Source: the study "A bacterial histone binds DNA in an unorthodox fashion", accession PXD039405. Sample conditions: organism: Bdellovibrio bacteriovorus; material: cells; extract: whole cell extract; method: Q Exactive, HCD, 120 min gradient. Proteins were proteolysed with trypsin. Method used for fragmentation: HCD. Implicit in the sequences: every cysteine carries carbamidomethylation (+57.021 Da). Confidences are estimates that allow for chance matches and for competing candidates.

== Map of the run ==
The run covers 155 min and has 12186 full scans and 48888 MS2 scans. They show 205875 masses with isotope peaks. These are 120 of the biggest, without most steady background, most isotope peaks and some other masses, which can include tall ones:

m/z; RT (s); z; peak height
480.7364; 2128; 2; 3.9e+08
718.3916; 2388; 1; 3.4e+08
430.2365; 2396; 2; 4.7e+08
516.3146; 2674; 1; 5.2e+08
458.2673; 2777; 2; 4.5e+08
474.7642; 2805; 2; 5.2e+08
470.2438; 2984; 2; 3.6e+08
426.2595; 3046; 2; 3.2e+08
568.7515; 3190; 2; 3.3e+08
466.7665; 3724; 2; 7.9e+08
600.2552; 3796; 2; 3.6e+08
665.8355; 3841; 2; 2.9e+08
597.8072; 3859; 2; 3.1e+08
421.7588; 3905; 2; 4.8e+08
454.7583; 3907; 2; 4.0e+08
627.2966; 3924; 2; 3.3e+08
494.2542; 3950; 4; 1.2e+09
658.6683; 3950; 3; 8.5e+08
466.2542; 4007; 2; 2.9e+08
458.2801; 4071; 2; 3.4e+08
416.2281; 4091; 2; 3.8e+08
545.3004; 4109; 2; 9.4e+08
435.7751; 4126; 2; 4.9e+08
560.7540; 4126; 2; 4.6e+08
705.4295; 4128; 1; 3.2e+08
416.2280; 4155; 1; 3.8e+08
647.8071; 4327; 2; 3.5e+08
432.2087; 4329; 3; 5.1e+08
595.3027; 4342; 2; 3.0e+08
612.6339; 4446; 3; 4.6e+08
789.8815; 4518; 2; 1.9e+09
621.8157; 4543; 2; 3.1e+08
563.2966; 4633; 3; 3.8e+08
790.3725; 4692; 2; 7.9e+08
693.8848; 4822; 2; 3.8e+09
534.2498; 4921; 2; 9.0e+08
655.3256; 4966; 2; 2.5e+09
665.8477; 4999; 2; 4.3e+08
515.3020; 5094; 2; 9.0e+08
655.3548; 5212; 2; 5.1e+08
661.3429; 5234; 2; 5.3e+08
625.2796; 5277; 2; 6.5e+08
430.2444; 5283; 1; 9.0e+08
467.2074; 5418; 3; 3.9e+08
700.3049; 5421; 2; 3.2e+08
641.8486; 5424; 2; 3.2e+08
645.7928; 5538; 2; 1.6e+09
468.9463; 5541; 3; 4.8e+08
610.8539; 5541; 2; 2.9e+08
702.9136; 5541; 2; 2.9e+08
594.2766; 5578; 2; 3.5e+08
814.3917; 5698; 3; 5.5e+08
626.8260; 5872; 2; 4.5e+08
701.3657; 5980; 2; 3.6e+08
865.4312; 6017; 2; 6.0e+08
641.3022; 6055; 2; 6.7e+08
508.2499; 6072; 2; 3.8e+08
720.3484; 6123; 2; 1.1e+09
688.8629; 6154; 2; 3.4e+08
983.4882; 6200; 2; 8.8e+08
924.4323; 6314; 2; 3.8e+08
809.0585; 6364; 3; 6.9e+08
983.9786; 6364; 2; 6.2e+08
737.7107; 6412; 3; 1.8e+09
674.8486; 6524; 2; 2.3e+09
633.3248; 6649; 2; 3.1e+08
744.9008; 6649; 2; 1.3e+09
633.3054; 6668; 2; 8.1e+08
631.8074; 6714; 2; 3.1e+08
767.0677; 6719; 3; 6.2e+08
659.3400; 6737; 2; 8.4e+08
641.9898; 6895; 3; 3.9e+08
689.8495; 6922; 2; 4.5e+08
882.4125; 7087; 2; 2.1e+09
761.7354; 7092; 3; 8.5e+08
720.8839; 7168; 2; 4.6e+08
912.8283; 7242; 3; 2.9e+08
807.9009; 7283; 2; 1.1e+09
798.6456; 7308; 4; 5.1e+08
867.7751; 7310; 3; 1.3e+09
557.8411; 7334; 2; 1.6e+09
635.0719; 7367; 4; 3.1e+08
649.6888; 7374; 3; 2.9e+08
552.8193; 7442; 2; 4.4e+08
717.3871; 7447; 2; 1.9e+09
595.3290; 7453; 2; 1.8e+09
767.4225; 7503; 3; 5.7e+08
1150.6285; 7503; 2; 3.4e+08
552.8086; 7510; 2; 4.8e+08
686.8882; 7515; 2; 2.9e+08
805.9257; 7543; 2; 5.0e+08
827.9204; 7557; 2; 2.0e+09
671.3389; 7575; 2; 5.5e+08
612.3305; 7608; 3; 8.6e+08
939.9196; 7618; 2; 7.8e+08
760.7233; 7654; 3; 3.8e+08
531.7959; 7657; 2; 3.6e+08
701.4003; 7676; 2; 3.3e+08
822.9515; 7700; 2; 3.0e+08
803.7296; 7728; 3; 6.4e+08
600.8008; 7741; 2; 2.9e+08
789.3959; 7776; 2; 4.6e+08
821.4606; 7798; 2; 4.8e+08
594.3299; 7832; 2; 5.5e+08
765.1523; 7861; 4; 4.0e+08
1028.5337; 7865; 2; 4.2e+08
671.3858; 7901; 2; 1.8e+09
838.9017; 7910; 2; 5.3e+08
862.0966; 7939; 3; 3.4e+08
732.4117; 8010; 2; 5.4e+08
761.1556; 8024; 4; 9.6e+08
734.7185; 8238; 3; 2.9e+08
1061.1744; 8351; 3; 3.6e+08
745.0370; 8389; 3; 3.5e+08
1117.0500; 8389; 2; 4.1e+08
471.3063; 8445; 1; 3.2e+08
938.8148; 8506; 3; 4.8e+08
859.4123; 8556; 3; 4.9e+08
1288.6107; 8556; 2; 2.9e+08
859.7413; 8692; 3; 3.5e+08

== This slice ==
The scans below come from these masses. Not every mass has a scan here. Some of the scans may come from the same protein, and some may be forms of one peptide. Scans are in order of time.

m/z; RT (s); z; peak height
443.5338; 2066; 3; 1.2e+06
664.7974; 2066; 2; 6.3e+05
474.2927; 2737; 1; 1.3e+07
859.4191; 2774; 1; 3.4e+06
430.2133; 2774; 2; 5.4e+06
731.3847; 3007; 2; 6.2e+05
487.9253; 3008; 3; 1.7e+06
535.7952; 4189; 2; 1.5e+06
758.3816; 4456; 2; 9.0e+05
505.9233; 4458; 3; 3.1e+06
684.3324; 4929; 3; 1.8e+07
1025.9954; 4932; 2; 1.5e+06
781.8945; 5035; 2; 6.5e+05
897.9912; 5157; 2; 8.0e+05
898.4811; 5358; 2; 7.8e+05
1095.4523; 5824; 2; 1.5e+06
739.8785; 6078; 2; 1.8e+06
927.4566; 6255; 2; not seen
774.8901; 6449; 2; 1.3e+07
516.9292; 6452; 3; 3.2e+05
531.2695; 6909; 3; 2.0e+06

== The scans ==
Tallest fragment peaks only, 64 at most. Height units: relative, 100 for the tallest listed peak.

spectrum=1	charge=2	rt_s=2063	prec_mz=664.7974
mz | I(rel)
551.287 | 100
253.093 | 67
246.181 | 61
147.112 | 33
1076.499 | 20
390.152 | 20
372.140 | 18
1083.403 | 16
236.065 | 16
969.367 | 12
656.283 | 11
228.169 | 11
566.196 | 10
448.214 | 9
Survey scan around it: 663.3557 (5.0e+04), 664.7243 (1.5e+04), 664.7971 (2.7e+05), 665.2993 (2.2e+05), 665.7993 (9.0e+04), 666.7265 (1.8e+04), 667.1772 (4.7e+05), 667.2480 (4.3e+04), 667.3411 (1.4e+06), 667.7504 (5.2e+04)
Proposed sequence: DHHQYTADDVK
ID confidence: probable
Source protein: Tetraacyldisaccharide 4'-kinase (lpxK, Q6MMX4)
Peak identities: y1 147.112; y2-H2O 228.169; y2 246.181; b2 253.093; b3-H2O 372.140; b3 390.152; precursor-NH3 2+ 656.283; y9 1076.499; b9 1083.403

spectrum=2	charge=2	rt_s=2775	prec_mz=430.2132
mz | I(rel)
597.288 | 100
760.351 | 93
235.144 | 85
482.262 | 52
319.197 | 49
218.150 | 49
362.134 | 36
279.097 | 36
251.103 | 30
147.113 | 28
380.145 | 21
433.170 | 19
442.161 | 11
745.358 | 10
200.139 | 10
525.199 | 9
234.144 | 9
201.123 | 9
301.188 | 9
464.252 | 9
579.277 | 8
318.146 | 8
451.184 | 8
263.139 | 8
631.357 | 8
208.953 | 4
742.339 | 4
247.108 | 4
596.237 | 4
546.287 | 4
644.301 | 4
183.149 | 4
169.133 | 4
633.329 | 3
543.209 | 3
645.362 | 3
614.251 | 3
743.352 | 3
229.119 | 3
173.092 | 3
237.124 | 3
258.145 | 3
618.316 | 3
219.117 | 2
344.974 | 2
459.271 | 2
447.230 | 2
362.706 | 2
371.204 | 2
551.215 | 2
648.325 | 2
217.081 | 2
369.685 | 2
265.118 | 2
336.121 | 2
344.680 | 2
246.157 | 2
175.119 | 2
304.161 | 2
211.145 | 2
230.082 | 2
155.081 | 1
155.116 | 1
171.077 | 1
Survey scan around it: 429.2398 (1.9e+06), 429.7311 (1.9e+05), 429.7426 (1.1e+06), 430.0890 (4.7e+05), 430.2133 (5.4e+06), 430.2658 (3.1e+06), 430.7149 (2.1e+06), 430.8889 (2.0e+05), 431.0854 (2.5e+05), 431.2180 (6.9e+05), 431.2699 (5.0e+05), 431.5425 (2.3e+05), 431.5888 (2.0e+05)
Proposed sequence: VYDYTAK
ID confidence: secure
Source protein: NADP-dependent malic enzyme (B9G79_09885, A0A1Z3N8R4)
Peak identities: y1 147.113; int(TA-H2O) 155.081; int(TA) 173.092; y2-H2O 200.139; y2-NH3 201.123; y2 218.150; a2 235.144; int(YT-CO) 237.124; int(YT-H2O) 247.108; int(YD-CO) 251.103; b2 263.139; int(YT) 265.118; int(YD) 279.097; y3-H2O 301.188; y3 319.197; int(DYT-H2O) 362.134; int(DYT) 380.145; int(YDY) 442.161; int(DYTA) 451.184; y4-H2O 464.252; y4 482.262; int(YDYT) 543.209; y5-H2O 579.277; y5 597.288; y6-H2O 742.339; y6 760.351

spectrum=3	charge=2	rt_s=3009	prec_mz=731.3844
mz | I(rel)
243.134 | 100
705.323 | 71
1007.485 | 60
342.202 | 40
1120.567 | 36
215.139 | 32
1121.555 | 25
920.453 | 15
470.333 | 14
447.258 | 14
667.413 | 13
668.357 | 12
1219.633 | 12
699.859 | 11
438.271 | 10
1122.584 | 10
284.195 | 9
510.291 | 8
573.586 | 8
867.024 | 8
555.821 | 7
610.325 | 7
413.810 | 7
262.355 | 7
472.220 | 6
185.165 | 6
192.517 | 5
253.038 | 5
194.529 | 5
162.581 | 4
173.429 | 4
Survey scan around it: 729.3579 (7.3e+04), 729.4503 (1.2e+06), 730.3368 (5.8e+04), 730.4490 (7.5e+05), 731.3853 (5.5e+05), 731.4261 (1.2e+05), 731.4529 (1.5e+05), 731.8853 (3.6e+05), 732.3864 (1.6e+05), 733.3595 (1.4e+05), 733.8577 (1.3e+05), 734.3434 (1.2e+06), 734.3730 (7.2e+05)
Proposed sequence: IEVISSKPCATEK
ID confidence: probable
Source protein: NADP-dependent malic enzyme (B9G79_09885, A0A1Z3N8R4)
Peak identities: a2 215.139; b2 243.134; b3 342.202; y11 2+ 610.325; y6 705.323; y8 920.453; y9 1007.485; y10 1120.567; y11 1219.633

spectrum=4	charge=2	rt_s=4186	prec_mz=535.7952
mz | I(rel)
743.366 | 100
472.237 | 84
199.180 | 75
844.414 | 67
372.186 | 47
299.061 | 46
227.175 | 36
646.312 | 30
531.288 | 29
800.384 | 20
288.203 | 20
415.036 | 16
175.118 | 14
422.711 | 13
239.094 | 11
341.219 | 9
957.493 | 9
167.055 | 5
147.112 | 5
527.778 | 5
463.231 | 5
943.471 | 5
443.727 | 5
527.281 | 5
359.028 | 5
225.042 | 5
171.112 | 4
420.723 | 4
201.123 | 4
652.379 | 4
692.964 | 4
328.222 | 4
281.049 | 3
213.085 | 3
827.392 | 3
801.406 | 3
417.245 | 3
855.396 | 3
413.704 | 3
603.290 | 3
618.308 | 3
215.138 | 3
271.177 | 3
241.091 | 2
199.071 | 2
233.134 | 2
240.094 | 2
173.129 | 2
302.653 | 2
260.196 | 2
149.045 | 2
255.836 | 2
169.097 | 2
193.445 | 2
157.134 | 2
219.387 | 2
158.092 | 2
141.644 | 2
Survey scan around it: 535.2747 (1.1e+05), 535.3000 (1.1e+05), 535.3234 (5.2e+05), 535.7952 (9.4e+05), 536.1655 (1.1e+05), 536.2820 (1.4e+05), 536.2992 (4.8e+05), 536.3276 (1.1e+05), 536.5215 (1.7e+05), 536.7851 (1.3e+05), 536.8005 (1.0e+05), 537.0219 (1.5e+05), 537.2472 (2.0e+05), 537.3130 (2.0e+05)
Proposed sequence: LITPDNEIR
ID confidence: secure
Source protein: Cell wall surface anchor family protein (Bd1334, Q6MNC5)
Peak identities: y1-NH3 158.092; y1 175.118; a2 199.180; int(PD) 213.085; int(IT) 215.138; b2 227.175; y2-NH3 271.177; y2 288.203; b3 328.222; y6 2+ 372.186; y7-H2O 2+ 413.704; y3 417.245; y7 2+ 422.711; precursor-NH3 2+ 527.281; y4 531.288; y5 646.312; y6 743.366; y7-NH3 827.392; y7 844.414; y8 957.493

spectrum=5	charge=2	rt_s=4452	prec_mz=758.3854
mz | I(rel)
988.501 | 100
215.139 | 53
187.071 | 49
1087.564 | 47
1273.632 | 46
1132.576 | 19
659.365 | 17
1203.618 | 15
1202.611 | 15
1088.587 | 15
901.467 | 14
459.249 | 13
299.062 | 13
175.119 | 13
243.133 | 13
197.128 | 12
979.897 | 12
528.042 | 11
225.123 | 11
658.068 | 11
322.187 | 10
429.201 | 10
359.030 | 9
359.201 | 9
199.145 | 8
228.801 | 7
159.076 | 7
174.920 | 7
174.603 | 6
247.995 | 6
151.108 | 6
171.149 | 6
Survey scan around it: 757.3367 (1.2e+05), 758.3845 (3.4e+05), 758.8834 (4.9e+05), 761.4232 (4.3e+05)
Proposed sequence: EIGEVSNQSLHFR
ID confidence: probable
Source protein: Tetraacyldisaccharide 4'-kinase (lpxK, Q6MMX4)
Peak identities: int(GE-CO) 159.076; y1 175.119; int(GE) 187.071; a2 215.139; b2-H2O 225.123; b2 243.133; y2 322.187; b4 429.201; y3 459.249; y5 659.365; y7 901.467; y8 988.501; y9 1087.564; y11 1273.632

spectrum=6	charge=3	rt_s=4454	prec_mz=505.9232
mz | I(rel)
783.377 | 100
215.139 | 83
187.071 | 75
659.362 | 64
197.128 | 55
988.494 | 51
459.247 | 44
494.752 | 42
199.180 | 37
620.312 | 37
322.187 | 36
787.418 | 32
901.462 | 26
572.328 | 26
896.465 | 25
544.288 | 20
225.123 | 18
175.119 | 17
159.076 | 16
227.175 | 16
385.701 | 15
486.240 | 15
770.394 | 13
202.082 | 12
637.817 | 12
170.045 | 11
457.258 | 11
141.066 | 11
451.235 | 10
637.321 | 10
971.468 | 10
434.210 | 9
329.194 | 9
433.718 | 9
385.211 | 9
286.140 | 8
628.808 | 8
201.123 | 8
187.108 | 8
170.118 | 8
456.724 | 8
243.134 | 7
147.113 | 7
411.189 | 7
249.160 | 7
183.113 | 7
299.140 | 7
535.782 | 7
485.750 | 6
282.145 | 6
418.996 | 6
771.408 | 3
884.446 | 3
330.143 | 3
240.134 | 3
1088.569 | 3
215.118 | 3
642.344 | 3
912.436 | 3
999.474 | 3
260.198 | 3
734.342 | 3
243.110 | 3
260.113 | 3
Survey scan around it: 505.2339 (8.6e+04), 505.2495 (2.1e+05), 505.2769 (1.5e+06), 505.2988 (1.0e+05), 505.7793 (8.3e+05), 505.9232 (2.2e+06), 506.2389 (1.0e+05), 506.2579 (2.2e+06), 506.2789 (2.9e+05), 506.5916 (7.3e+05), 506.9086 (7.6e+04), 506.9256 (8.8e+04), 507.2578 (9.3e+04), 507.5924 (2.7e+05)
Same neutral mass as scan 5, in a different charge state and at about the same time. Shared peaks include scan 5's b2, y1, y2, y3, y5, y7 and y8.
Proposed sequence: EIGEVSNQSLHFR
ID confidence: secure
Source protein: Tetraacyldisaccharide 4'-kinase (lpxK, Q6MMX4)
Peak identities: int(GE-CO) 159.076; y1 175.119; int(SL-H2O) 183.113; int(GE) 187.071; int(VS) 187.108; int(SL) 201.123; int(SN) 202.082; a2 215.139; b2-H2O 225.123; int(NQ) 243.110; b2 243.134; b3-H2O 282.145; int(GEV) 286.140; y2 322.187; int(SNQ) 330.143; y6-H2O 2+ 385.211; y6-NH3 2+ 385.701; b4-H2O 411.189; y7 2+ 451.235; y3 459.247; y8-H2O 2+ 485.750; y8-NH3 2+ 486.240; y8 2+ 494.752; y9 2+ 544.288; y4 572.328; y11-NH3 2+ 628.808; y11 2+ 637.321; y11 2+ isotope 637.817; y5 659.362; y6-NH3 770.394; y6 787.418; y7-NH3 884.446; y7 901.462; y8-NH3 971.468; y8 988.494
Further peaks fit a co-eluting peptide: ILYYQGPR, charge 2, m/z 505.28; its peaks: b2 227.175; y3 329.194; y5 620.312; y6 783.377; y7 896.465

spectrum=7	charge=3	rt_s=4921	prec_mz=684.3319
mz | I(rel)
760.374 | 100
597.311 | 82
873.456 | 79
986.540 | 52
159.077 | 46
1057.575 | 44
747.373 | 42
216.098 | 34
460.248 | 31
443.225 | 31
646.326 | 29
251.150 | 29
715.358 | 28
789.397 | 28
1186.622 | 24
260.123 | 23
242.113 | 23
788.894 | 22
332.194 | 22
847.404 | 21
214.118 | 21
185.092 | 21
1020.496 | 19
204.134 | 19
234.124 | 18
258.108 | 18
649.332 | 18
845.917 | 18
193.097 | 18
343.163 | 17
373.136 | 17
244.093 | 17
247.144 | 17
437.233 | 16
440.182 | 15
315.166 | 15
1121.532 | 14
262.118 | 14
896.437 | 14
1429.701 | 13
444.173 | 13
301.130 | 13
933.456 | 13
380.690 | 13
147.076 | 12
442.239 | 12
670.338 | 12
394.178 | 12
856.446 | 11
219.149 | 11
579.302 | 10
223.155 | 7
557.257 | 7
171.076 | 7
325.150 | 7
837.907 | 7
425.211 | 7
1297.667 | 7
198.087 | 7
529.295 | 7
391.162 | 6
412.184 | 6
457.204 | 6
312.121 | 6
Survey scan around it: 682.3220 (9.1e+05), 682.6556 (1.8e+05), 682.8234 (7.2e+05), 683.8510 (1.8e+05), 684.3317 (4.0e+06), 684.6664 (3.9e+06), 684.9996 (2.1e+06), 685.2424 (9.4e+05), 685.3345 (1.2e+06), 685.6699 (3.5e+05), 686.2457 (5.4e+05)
Proposed sequence: TGTTNFDQEALLYHQQGK
ID confidence: secure
Source protein: NADP-dependent malic enzyme (B9G79_09885, A0A1Z3N8R4)
Peak identities: b2 159.077; int(TN-H2O) 198.087; y2 204.134; int(TN) 216.098; int(NF-CO) 234.124; b3-H2O 242.113; int(DQ) 244.093; int(QE) 258.108; b3 260.123; int(NF) 262.118; int(YH) 301.130; y3-NH3 315.166; y3 332.194; b4-H2O 343.163; int(DQE) 373.136; y6 2+ 380.690; int(FDQ) 391.162; y7 2+ 437.233; y4-H2O 442.239; y4-NH3 443.225; int(DQEA) 444.173; b5-H2O 457.204; y4 460.248; y9 2+ 529.295; y5 597.311; y11-NH3 2+ 649.332; y12 2+ 715.358; y6 760.374; y13 2+ 788.894; y13 2+ isotope 789.397; y14 2+ 845.917; y7 873.456; y15 2+ 896.437; y8 986.540; y9 1057.575; y10 1186.622; y11-NH3 1297.667; y12 1429.701

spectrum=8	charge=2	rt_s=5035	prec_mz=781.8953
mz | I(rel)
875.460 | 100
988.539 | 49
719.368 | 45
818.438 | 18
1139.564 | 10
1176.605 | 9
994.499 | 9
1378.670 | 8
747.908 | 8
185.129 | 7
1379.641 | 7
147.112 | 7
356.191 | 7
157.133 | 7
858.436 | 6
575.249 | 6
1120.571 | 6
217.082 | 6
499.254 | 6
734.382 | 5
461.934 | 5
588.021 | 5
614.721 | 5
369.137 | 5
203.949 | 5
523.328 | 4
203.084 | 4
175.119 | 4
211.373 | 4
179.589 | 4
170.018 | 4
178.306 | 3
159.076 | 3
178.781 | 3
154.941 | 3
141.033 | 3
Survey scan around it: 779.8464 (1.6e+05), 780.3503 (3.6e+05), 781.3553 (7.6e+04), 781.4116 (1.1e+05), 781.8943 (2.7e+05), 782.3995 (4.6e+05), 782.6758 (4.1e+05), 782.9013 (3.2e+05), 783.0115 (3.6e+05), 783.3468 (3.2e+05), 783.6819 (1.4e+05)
Proposed sequence: LASDGMIGVGTTSPTR
ID confidence: probable
Source protein: Cell wall surface anchor family protein (Bd1334, Q6MNC5)
Peak identities: a2 157.133; int(AS) 159.076; y1 175.119; b2 185.129; y3-NH3 356.191; b6 575.249; y7 719.368; y8 818.438; y9-NH3 858.436; y9 875.460; y10 988.539; y12 1176.605; y14 1378.670

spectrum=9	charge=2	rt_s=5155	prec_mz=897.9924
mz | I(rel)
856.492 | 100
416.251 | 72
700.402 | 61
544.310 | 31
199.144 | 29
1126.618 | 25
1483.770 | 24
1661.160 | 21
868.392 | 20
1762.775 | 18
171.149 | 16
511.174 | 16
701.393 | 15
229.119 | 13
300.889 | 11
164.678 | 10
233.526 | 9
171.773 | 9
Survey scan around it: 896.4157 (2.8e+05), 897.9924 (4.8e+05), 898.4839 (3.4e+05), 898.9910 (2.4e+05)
Proposed sequence: VVIDQNGNVGVGVGAPTAK
ID confidence: probable
Source protein: Cell wall surface anchor family protein (Bd1334, Q6MNC5)
Peak identities: a2 171.149; b2 199.144; int(ID) 229.119; y4 416.251; y6 544.310; y8 700.402; y10 856.492; y13 1126.618; y16 1483.770

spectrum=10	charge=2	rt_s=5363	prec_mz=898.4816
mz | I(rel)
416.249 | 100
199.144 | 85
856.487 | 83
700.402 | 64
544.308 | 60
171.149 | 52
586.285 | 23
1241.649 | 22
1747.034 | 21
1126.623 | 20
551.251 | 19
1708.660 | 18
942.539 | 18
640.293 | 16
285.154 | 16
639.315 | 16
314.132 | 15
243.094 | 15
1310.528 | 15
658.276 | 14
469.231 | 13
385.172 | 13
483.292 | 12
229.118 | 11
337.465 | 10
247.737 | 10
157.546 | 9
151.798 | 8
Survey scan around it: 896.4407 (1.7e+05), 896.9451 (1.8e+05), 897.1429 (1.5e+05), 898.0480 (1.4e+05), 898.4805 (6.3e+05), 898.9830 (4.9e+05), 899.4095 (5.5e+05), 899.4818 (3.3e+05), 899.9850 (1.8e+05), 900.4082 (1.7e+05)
Against scan 9, this peptide measures about 0.98 Da heavier. The peaks in common include that scan's b2, y4, y6, y8, y10 and y13.
Proposed sequence: VVIDQN[Deamidated]GNVGVGVGAPTAK
ID confidence: probable
Source protein: Cell wall surface anchor family protein (Bd1334, Q6MNC5)
Peak identities: a2 171.149; b2 199.144; int(ID) 229.118; int(GVGA) 285.154; y4 416.249; y6 544.308; y8 700.402; y10 856.487; y13 1126.623; y14 1241.649

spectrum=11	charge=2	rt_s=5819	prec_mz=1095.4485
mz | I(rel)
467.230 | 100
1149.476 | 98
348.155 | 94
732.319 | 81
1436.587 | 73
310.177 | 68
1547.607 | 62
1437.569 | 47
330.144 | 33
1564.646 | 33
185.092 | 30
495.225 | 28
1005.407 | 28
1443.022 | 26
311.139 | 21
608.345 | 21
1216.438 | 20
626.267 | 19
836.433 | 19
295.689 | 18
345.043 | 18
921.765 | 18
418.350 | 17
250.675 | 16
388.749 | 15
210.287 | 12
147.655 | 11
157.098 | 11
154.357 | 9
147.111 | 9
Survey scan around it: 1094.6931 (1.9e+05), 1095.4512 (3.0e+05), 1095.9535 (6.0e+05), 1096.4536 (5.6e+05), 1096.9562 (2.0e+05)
Proposed sequence: unknown

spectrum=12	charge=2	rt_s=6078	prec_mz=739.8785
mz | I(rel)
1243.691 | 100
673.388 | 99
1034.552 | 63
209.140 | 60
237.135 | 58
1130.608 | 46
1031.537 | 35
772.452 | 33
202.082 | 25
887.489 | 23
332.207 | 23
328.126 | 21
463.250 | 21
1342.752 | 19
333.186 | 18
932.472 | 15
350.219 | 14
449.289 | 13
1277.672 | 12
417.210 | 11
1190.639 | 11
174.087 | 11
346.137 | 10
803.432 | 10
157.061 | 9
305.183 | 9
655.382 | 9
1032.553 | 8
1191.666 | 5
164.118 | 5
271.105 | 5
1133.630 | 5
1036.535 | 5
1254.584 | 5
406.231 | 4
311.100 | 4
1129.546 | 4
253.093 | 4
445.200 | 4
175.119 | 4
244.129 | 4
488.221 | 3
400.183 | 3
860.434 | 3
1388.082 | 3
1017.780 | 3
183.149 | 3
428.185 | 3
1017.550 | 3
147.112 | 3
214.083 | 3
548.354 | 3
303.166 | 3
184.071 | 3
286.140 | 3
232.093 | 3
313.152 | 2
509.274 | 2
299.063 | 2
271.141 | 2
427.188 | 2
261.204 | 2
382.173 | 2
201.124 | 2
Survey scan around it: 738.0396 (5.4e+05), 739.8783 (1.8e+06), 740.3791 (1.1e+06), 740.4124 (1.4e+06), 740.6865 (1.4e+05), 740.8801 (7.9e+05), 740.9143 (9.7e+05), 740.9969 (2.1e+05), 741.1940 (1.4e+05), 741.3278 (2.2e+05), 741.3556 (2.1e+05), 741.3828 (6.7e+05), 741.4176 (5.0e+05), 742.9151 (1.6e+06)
Proposed sequence: NSSGVFDVPIGTGTK
ID confidence: secure
Source protein: Cell wall surface anchor family protein (Bd1334, Q6MNC5)
Peak identities: y1 147.112; a2 174.087; b2-H2O 184.071; b2 202.082; int(SSG-H2O) 214.083; int(SSG) 232.093; int(SGV) 244.129; b3-H2O 271.105; y3 305.183; b4-H2O 328.126; b4 346.137; y4 406.231; a5 417.210; b5-H2O 427.188; b5-NH3 428.185; b5 445.200; y5 463.250; y10-NH3 2+ 509.274; y7-H2O 655.382; y7 673.388; y8 772.452; y9 887.489; y10 1034.552; y11 1133.630; y12 1190.639; y13 1277.672
Further peaks fit a co-eluting peptide: HVIVVEEIIDTGR, charge 2, m/z 740.41; its peaks: y1 175.119; b2 237.135; y3 333.186; b3 350.219; b4 449.289; b5 548.354; y8 932.472; y9 1031.537; y10 1130.608; y11 1243.691; y12 1342.752

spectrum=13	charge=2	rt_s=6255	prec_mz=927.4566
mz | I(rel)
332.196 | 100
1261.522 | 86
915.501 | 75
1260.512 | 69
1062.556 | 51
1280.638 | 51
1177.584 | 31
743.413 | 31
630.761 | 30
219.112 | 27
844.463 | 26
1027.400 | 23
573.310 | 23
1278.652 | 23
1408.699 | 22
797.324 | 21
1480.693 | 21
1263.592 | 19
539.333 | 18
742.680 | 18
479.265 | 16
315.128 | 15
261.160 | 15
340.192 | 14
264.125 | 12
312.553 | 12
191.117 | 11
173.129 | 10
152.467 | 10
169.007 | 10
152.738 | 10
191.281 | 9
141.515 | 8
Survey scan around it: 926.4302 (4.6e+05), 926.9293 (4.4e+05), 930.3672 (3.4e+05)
Proposed sequence: ISSSAETDFATAVNGNLR picked at isotope +1
ID confidence: probable
Source protein: Cell wall surface anchor family protein (Bd1334, Q6MNC5)
Peak identities: a2 173.129; y5 573.310; y7 743.413; y8 844.463; y9 915.501; y10 1062.556; y11 1177.584; y12 1278.652

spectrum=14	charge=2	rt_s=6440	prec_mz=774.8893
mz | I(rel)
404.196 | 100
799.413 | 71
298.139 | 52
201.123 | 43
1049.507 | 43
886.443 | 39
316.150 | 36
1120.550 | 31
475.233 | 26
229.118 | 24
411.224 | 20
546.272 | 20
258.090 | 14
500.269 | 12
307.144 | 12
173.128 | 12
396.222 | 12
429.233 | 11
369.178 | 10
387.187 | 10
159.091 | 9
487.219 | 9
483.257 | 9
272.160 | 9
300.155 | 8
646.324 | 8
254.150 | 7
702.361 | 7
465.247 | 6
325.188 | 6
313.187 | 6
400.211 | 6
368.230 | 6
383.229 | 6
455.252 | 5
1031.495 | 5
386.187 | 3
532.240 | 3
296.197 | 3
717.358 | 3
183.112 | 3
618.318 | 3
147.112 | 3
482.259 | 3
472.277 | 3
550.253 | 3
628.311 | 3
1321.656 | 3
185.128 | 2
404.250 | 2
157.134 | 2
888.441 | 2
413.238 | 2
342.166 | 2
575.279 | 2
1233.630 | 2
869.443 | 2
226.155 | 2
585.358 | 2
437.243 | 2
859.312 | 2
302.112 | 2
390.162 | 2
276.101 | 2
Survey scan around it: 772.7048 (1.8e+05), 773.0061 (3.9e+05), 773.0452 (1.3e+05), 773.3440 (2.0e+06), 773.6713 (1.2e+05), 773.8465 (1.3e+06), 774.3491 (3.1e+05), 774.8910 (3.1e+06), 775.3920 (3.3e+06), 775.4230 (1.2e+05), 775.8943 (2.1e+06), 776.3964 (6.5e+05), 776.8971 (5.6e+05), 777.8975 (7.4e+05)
Proposed sequence: DLSLAYSPGVAAPCK
ID confidence: secure
Source protein: NADP-dependent malic enzyme (B9G79_09885, A0A1Z3N8R4)
Peak identities: y1 147.112; int(LA-CO) 157.134; int(LA) 185.128; a2 201.123; b2 229.118; int(PGV) 254.150; int(PC) 258.090; int(SLA) 272.160; b3-H2O 298.139; y2 307.144; b3 316.150; int(PGVA) 325.188; y3-H2O 386.187; int(PGVAA) 396.222; y8 2+ 400.211; y3 404.196; b4-H2O 411.224; b4 429.233; a5 472.277; y4 475.233; b5-H2O 482.259; b5 500.269; y5 546.272; y6-NH3 628.311; y7 702.361; y8 799.413; y9 886.443; y10-H2O 1031.495; y10 1049.507; y11 1120.550; y12 1233.630

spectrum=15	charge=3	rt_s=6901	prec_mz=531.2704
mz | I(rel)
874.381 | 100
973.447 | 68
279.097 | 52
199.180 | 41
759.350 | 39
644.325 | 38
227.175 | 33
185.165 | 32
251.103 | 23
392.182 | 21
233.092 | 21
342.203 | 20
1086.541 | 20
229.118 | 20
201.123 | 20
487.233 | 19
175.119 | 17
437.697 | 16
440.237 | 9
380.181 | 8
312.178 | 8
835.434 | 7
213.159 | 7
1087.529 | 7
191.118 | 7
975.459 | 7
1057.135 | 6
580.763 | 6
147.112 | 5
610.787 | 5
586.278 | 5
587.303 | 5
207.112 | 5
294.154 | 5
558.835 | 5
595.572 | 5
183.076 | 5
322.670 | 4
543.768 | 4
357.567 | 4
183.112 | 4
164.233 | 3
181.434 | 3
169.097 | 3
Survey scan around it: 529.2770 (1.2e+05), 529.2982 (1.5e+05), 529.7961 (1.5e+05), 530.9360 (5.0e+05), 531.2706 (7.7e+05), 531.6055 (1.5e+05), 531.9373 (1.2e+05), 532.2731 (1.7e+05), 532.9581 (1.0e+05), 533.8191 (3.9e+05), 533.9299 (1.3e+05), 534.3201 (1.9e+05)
Proposed sequence: YDLLIVDDGFQHR picked at isotope +1
ID confidence: secure
Source protein: Tetraacyldisaccharide 4'-kinase (lpxK, Q6MMX4)
Peak identities: y1 175.119; int(IV-CO) 185.165; int(LL-CO) 199.180; int(DL-CO) 201.123; int(IV) 213.159; int(LL) 227.175; int(DL) 229.118; a2 251.103; b2 279.097; y4 2+ 294.154; y2 312.178; y5 2+ 322.670; int(DLL) 342.203; y6 2+ 380.181; b3 392.182; y7 2+ 437.697; y3 440.237; y8 2+ 487.233; y9 2+ 543.768; y4 587.303; y5 644.325; y6 759.350; y7 874.381; y8 973.447; y9 1086.541

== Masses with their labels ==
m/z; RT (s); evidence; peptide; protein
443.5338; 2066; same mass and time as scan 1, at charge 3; DHHQYTADDVK; lpxK
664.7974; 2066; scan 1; DHHQYTADDVK; lpxK
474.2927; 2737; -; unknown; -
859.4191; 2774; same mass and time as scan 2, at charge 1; VYDYTAK; NADP-dependent malic enzyme (A0A1Z3N8R4)
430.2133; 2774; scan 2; VYDYTAK; NADP-dependent malic enzyme (A0A1Z3N8R4)
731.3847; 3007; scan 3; IEVISSKPCATEK; NADP-dependent malic enzyme (A0A1Z3N8R4)
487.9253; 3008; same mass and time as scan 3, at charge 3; IEVISSKPCATEK; NADP-dependent malic enzyme (A0A1Z3N8R4)
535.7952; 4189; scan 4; LITPDNEIR; Cell wall surface anchor family protein (Q6MNC5)
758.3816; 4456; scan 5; EIGEVSNQSLHFR; lpxK
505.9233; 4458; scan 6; EIGEVSNQSLHFR; lpxK
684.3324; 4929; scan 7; TGTTNFDQEALLYHQQGK; NADP-dependent malic enzyme (A0A1Z3N8R4)
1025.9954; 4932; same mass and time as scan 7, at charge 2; TGTTNFDQEALLYHQQGK; NADP-dependent malic enzyme (A0A1Z3N8R4)
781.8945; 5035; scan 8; LASDGMIGVGTTSPTR; Cell wall surface anchor family protein (Q6MNC5)
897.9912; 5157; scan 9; VVIDQNGNVGVGVGAPTAK; Cell wall surface anchor family protein (Q6MNC5)
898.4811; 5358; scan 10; VVIDQN[Deamidated]GNVGVGVGAPTAK; Cell wall surface anchor family protein (Q6MNC5)
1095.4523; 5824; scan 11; unknown; -
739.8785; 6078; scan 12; NSSGVFDVPIGTGTK; Cell wall surface anchor family protein (Q6MNC5)
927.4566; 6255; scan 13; ISSSAETDFATAVNGNLR picked at isotope +1; Cell wall surface anchor family protein (Q6MNC5)
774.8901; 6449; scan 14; DLSLAYSPGVAAPCK; NADP-dependent malic enzyme (A0A1Z3N8R4)
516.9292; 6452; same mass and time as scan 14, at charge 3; DLSLAYSPGVAAPCK; NADP-dependent malic enzyme (A0A1Z3N8R4)
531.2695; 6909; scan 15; YDLLIVDDGFQHR picked at isotope +1; lpxK

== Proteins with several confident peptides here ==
- Scans 1, 5, 6 and 15: 3 peptides of Tetraacyldisaccharide 4'-kinase (lpxK, Q6MMX4). These scans cover residues 131-143 and 257-280 of its 339 residues.
- Scans 2, 3, 7 and 14: 4 peptides of NADP-dependent malic enzyme (B9G79_09885, A0A1Z3N8R4). These scans cover residues 9-26, 30-57 and 66-72 of its 776 residues.
- Scans 4, 8, 9, 10, 12 and 13: 5 peptides of Cell wall surface anchor family protein (Bd1334, Q6MNC5). These scans cover residues 71-85, 135-143, 732-747, 816-833 and 984-1002 of its 1151 residues.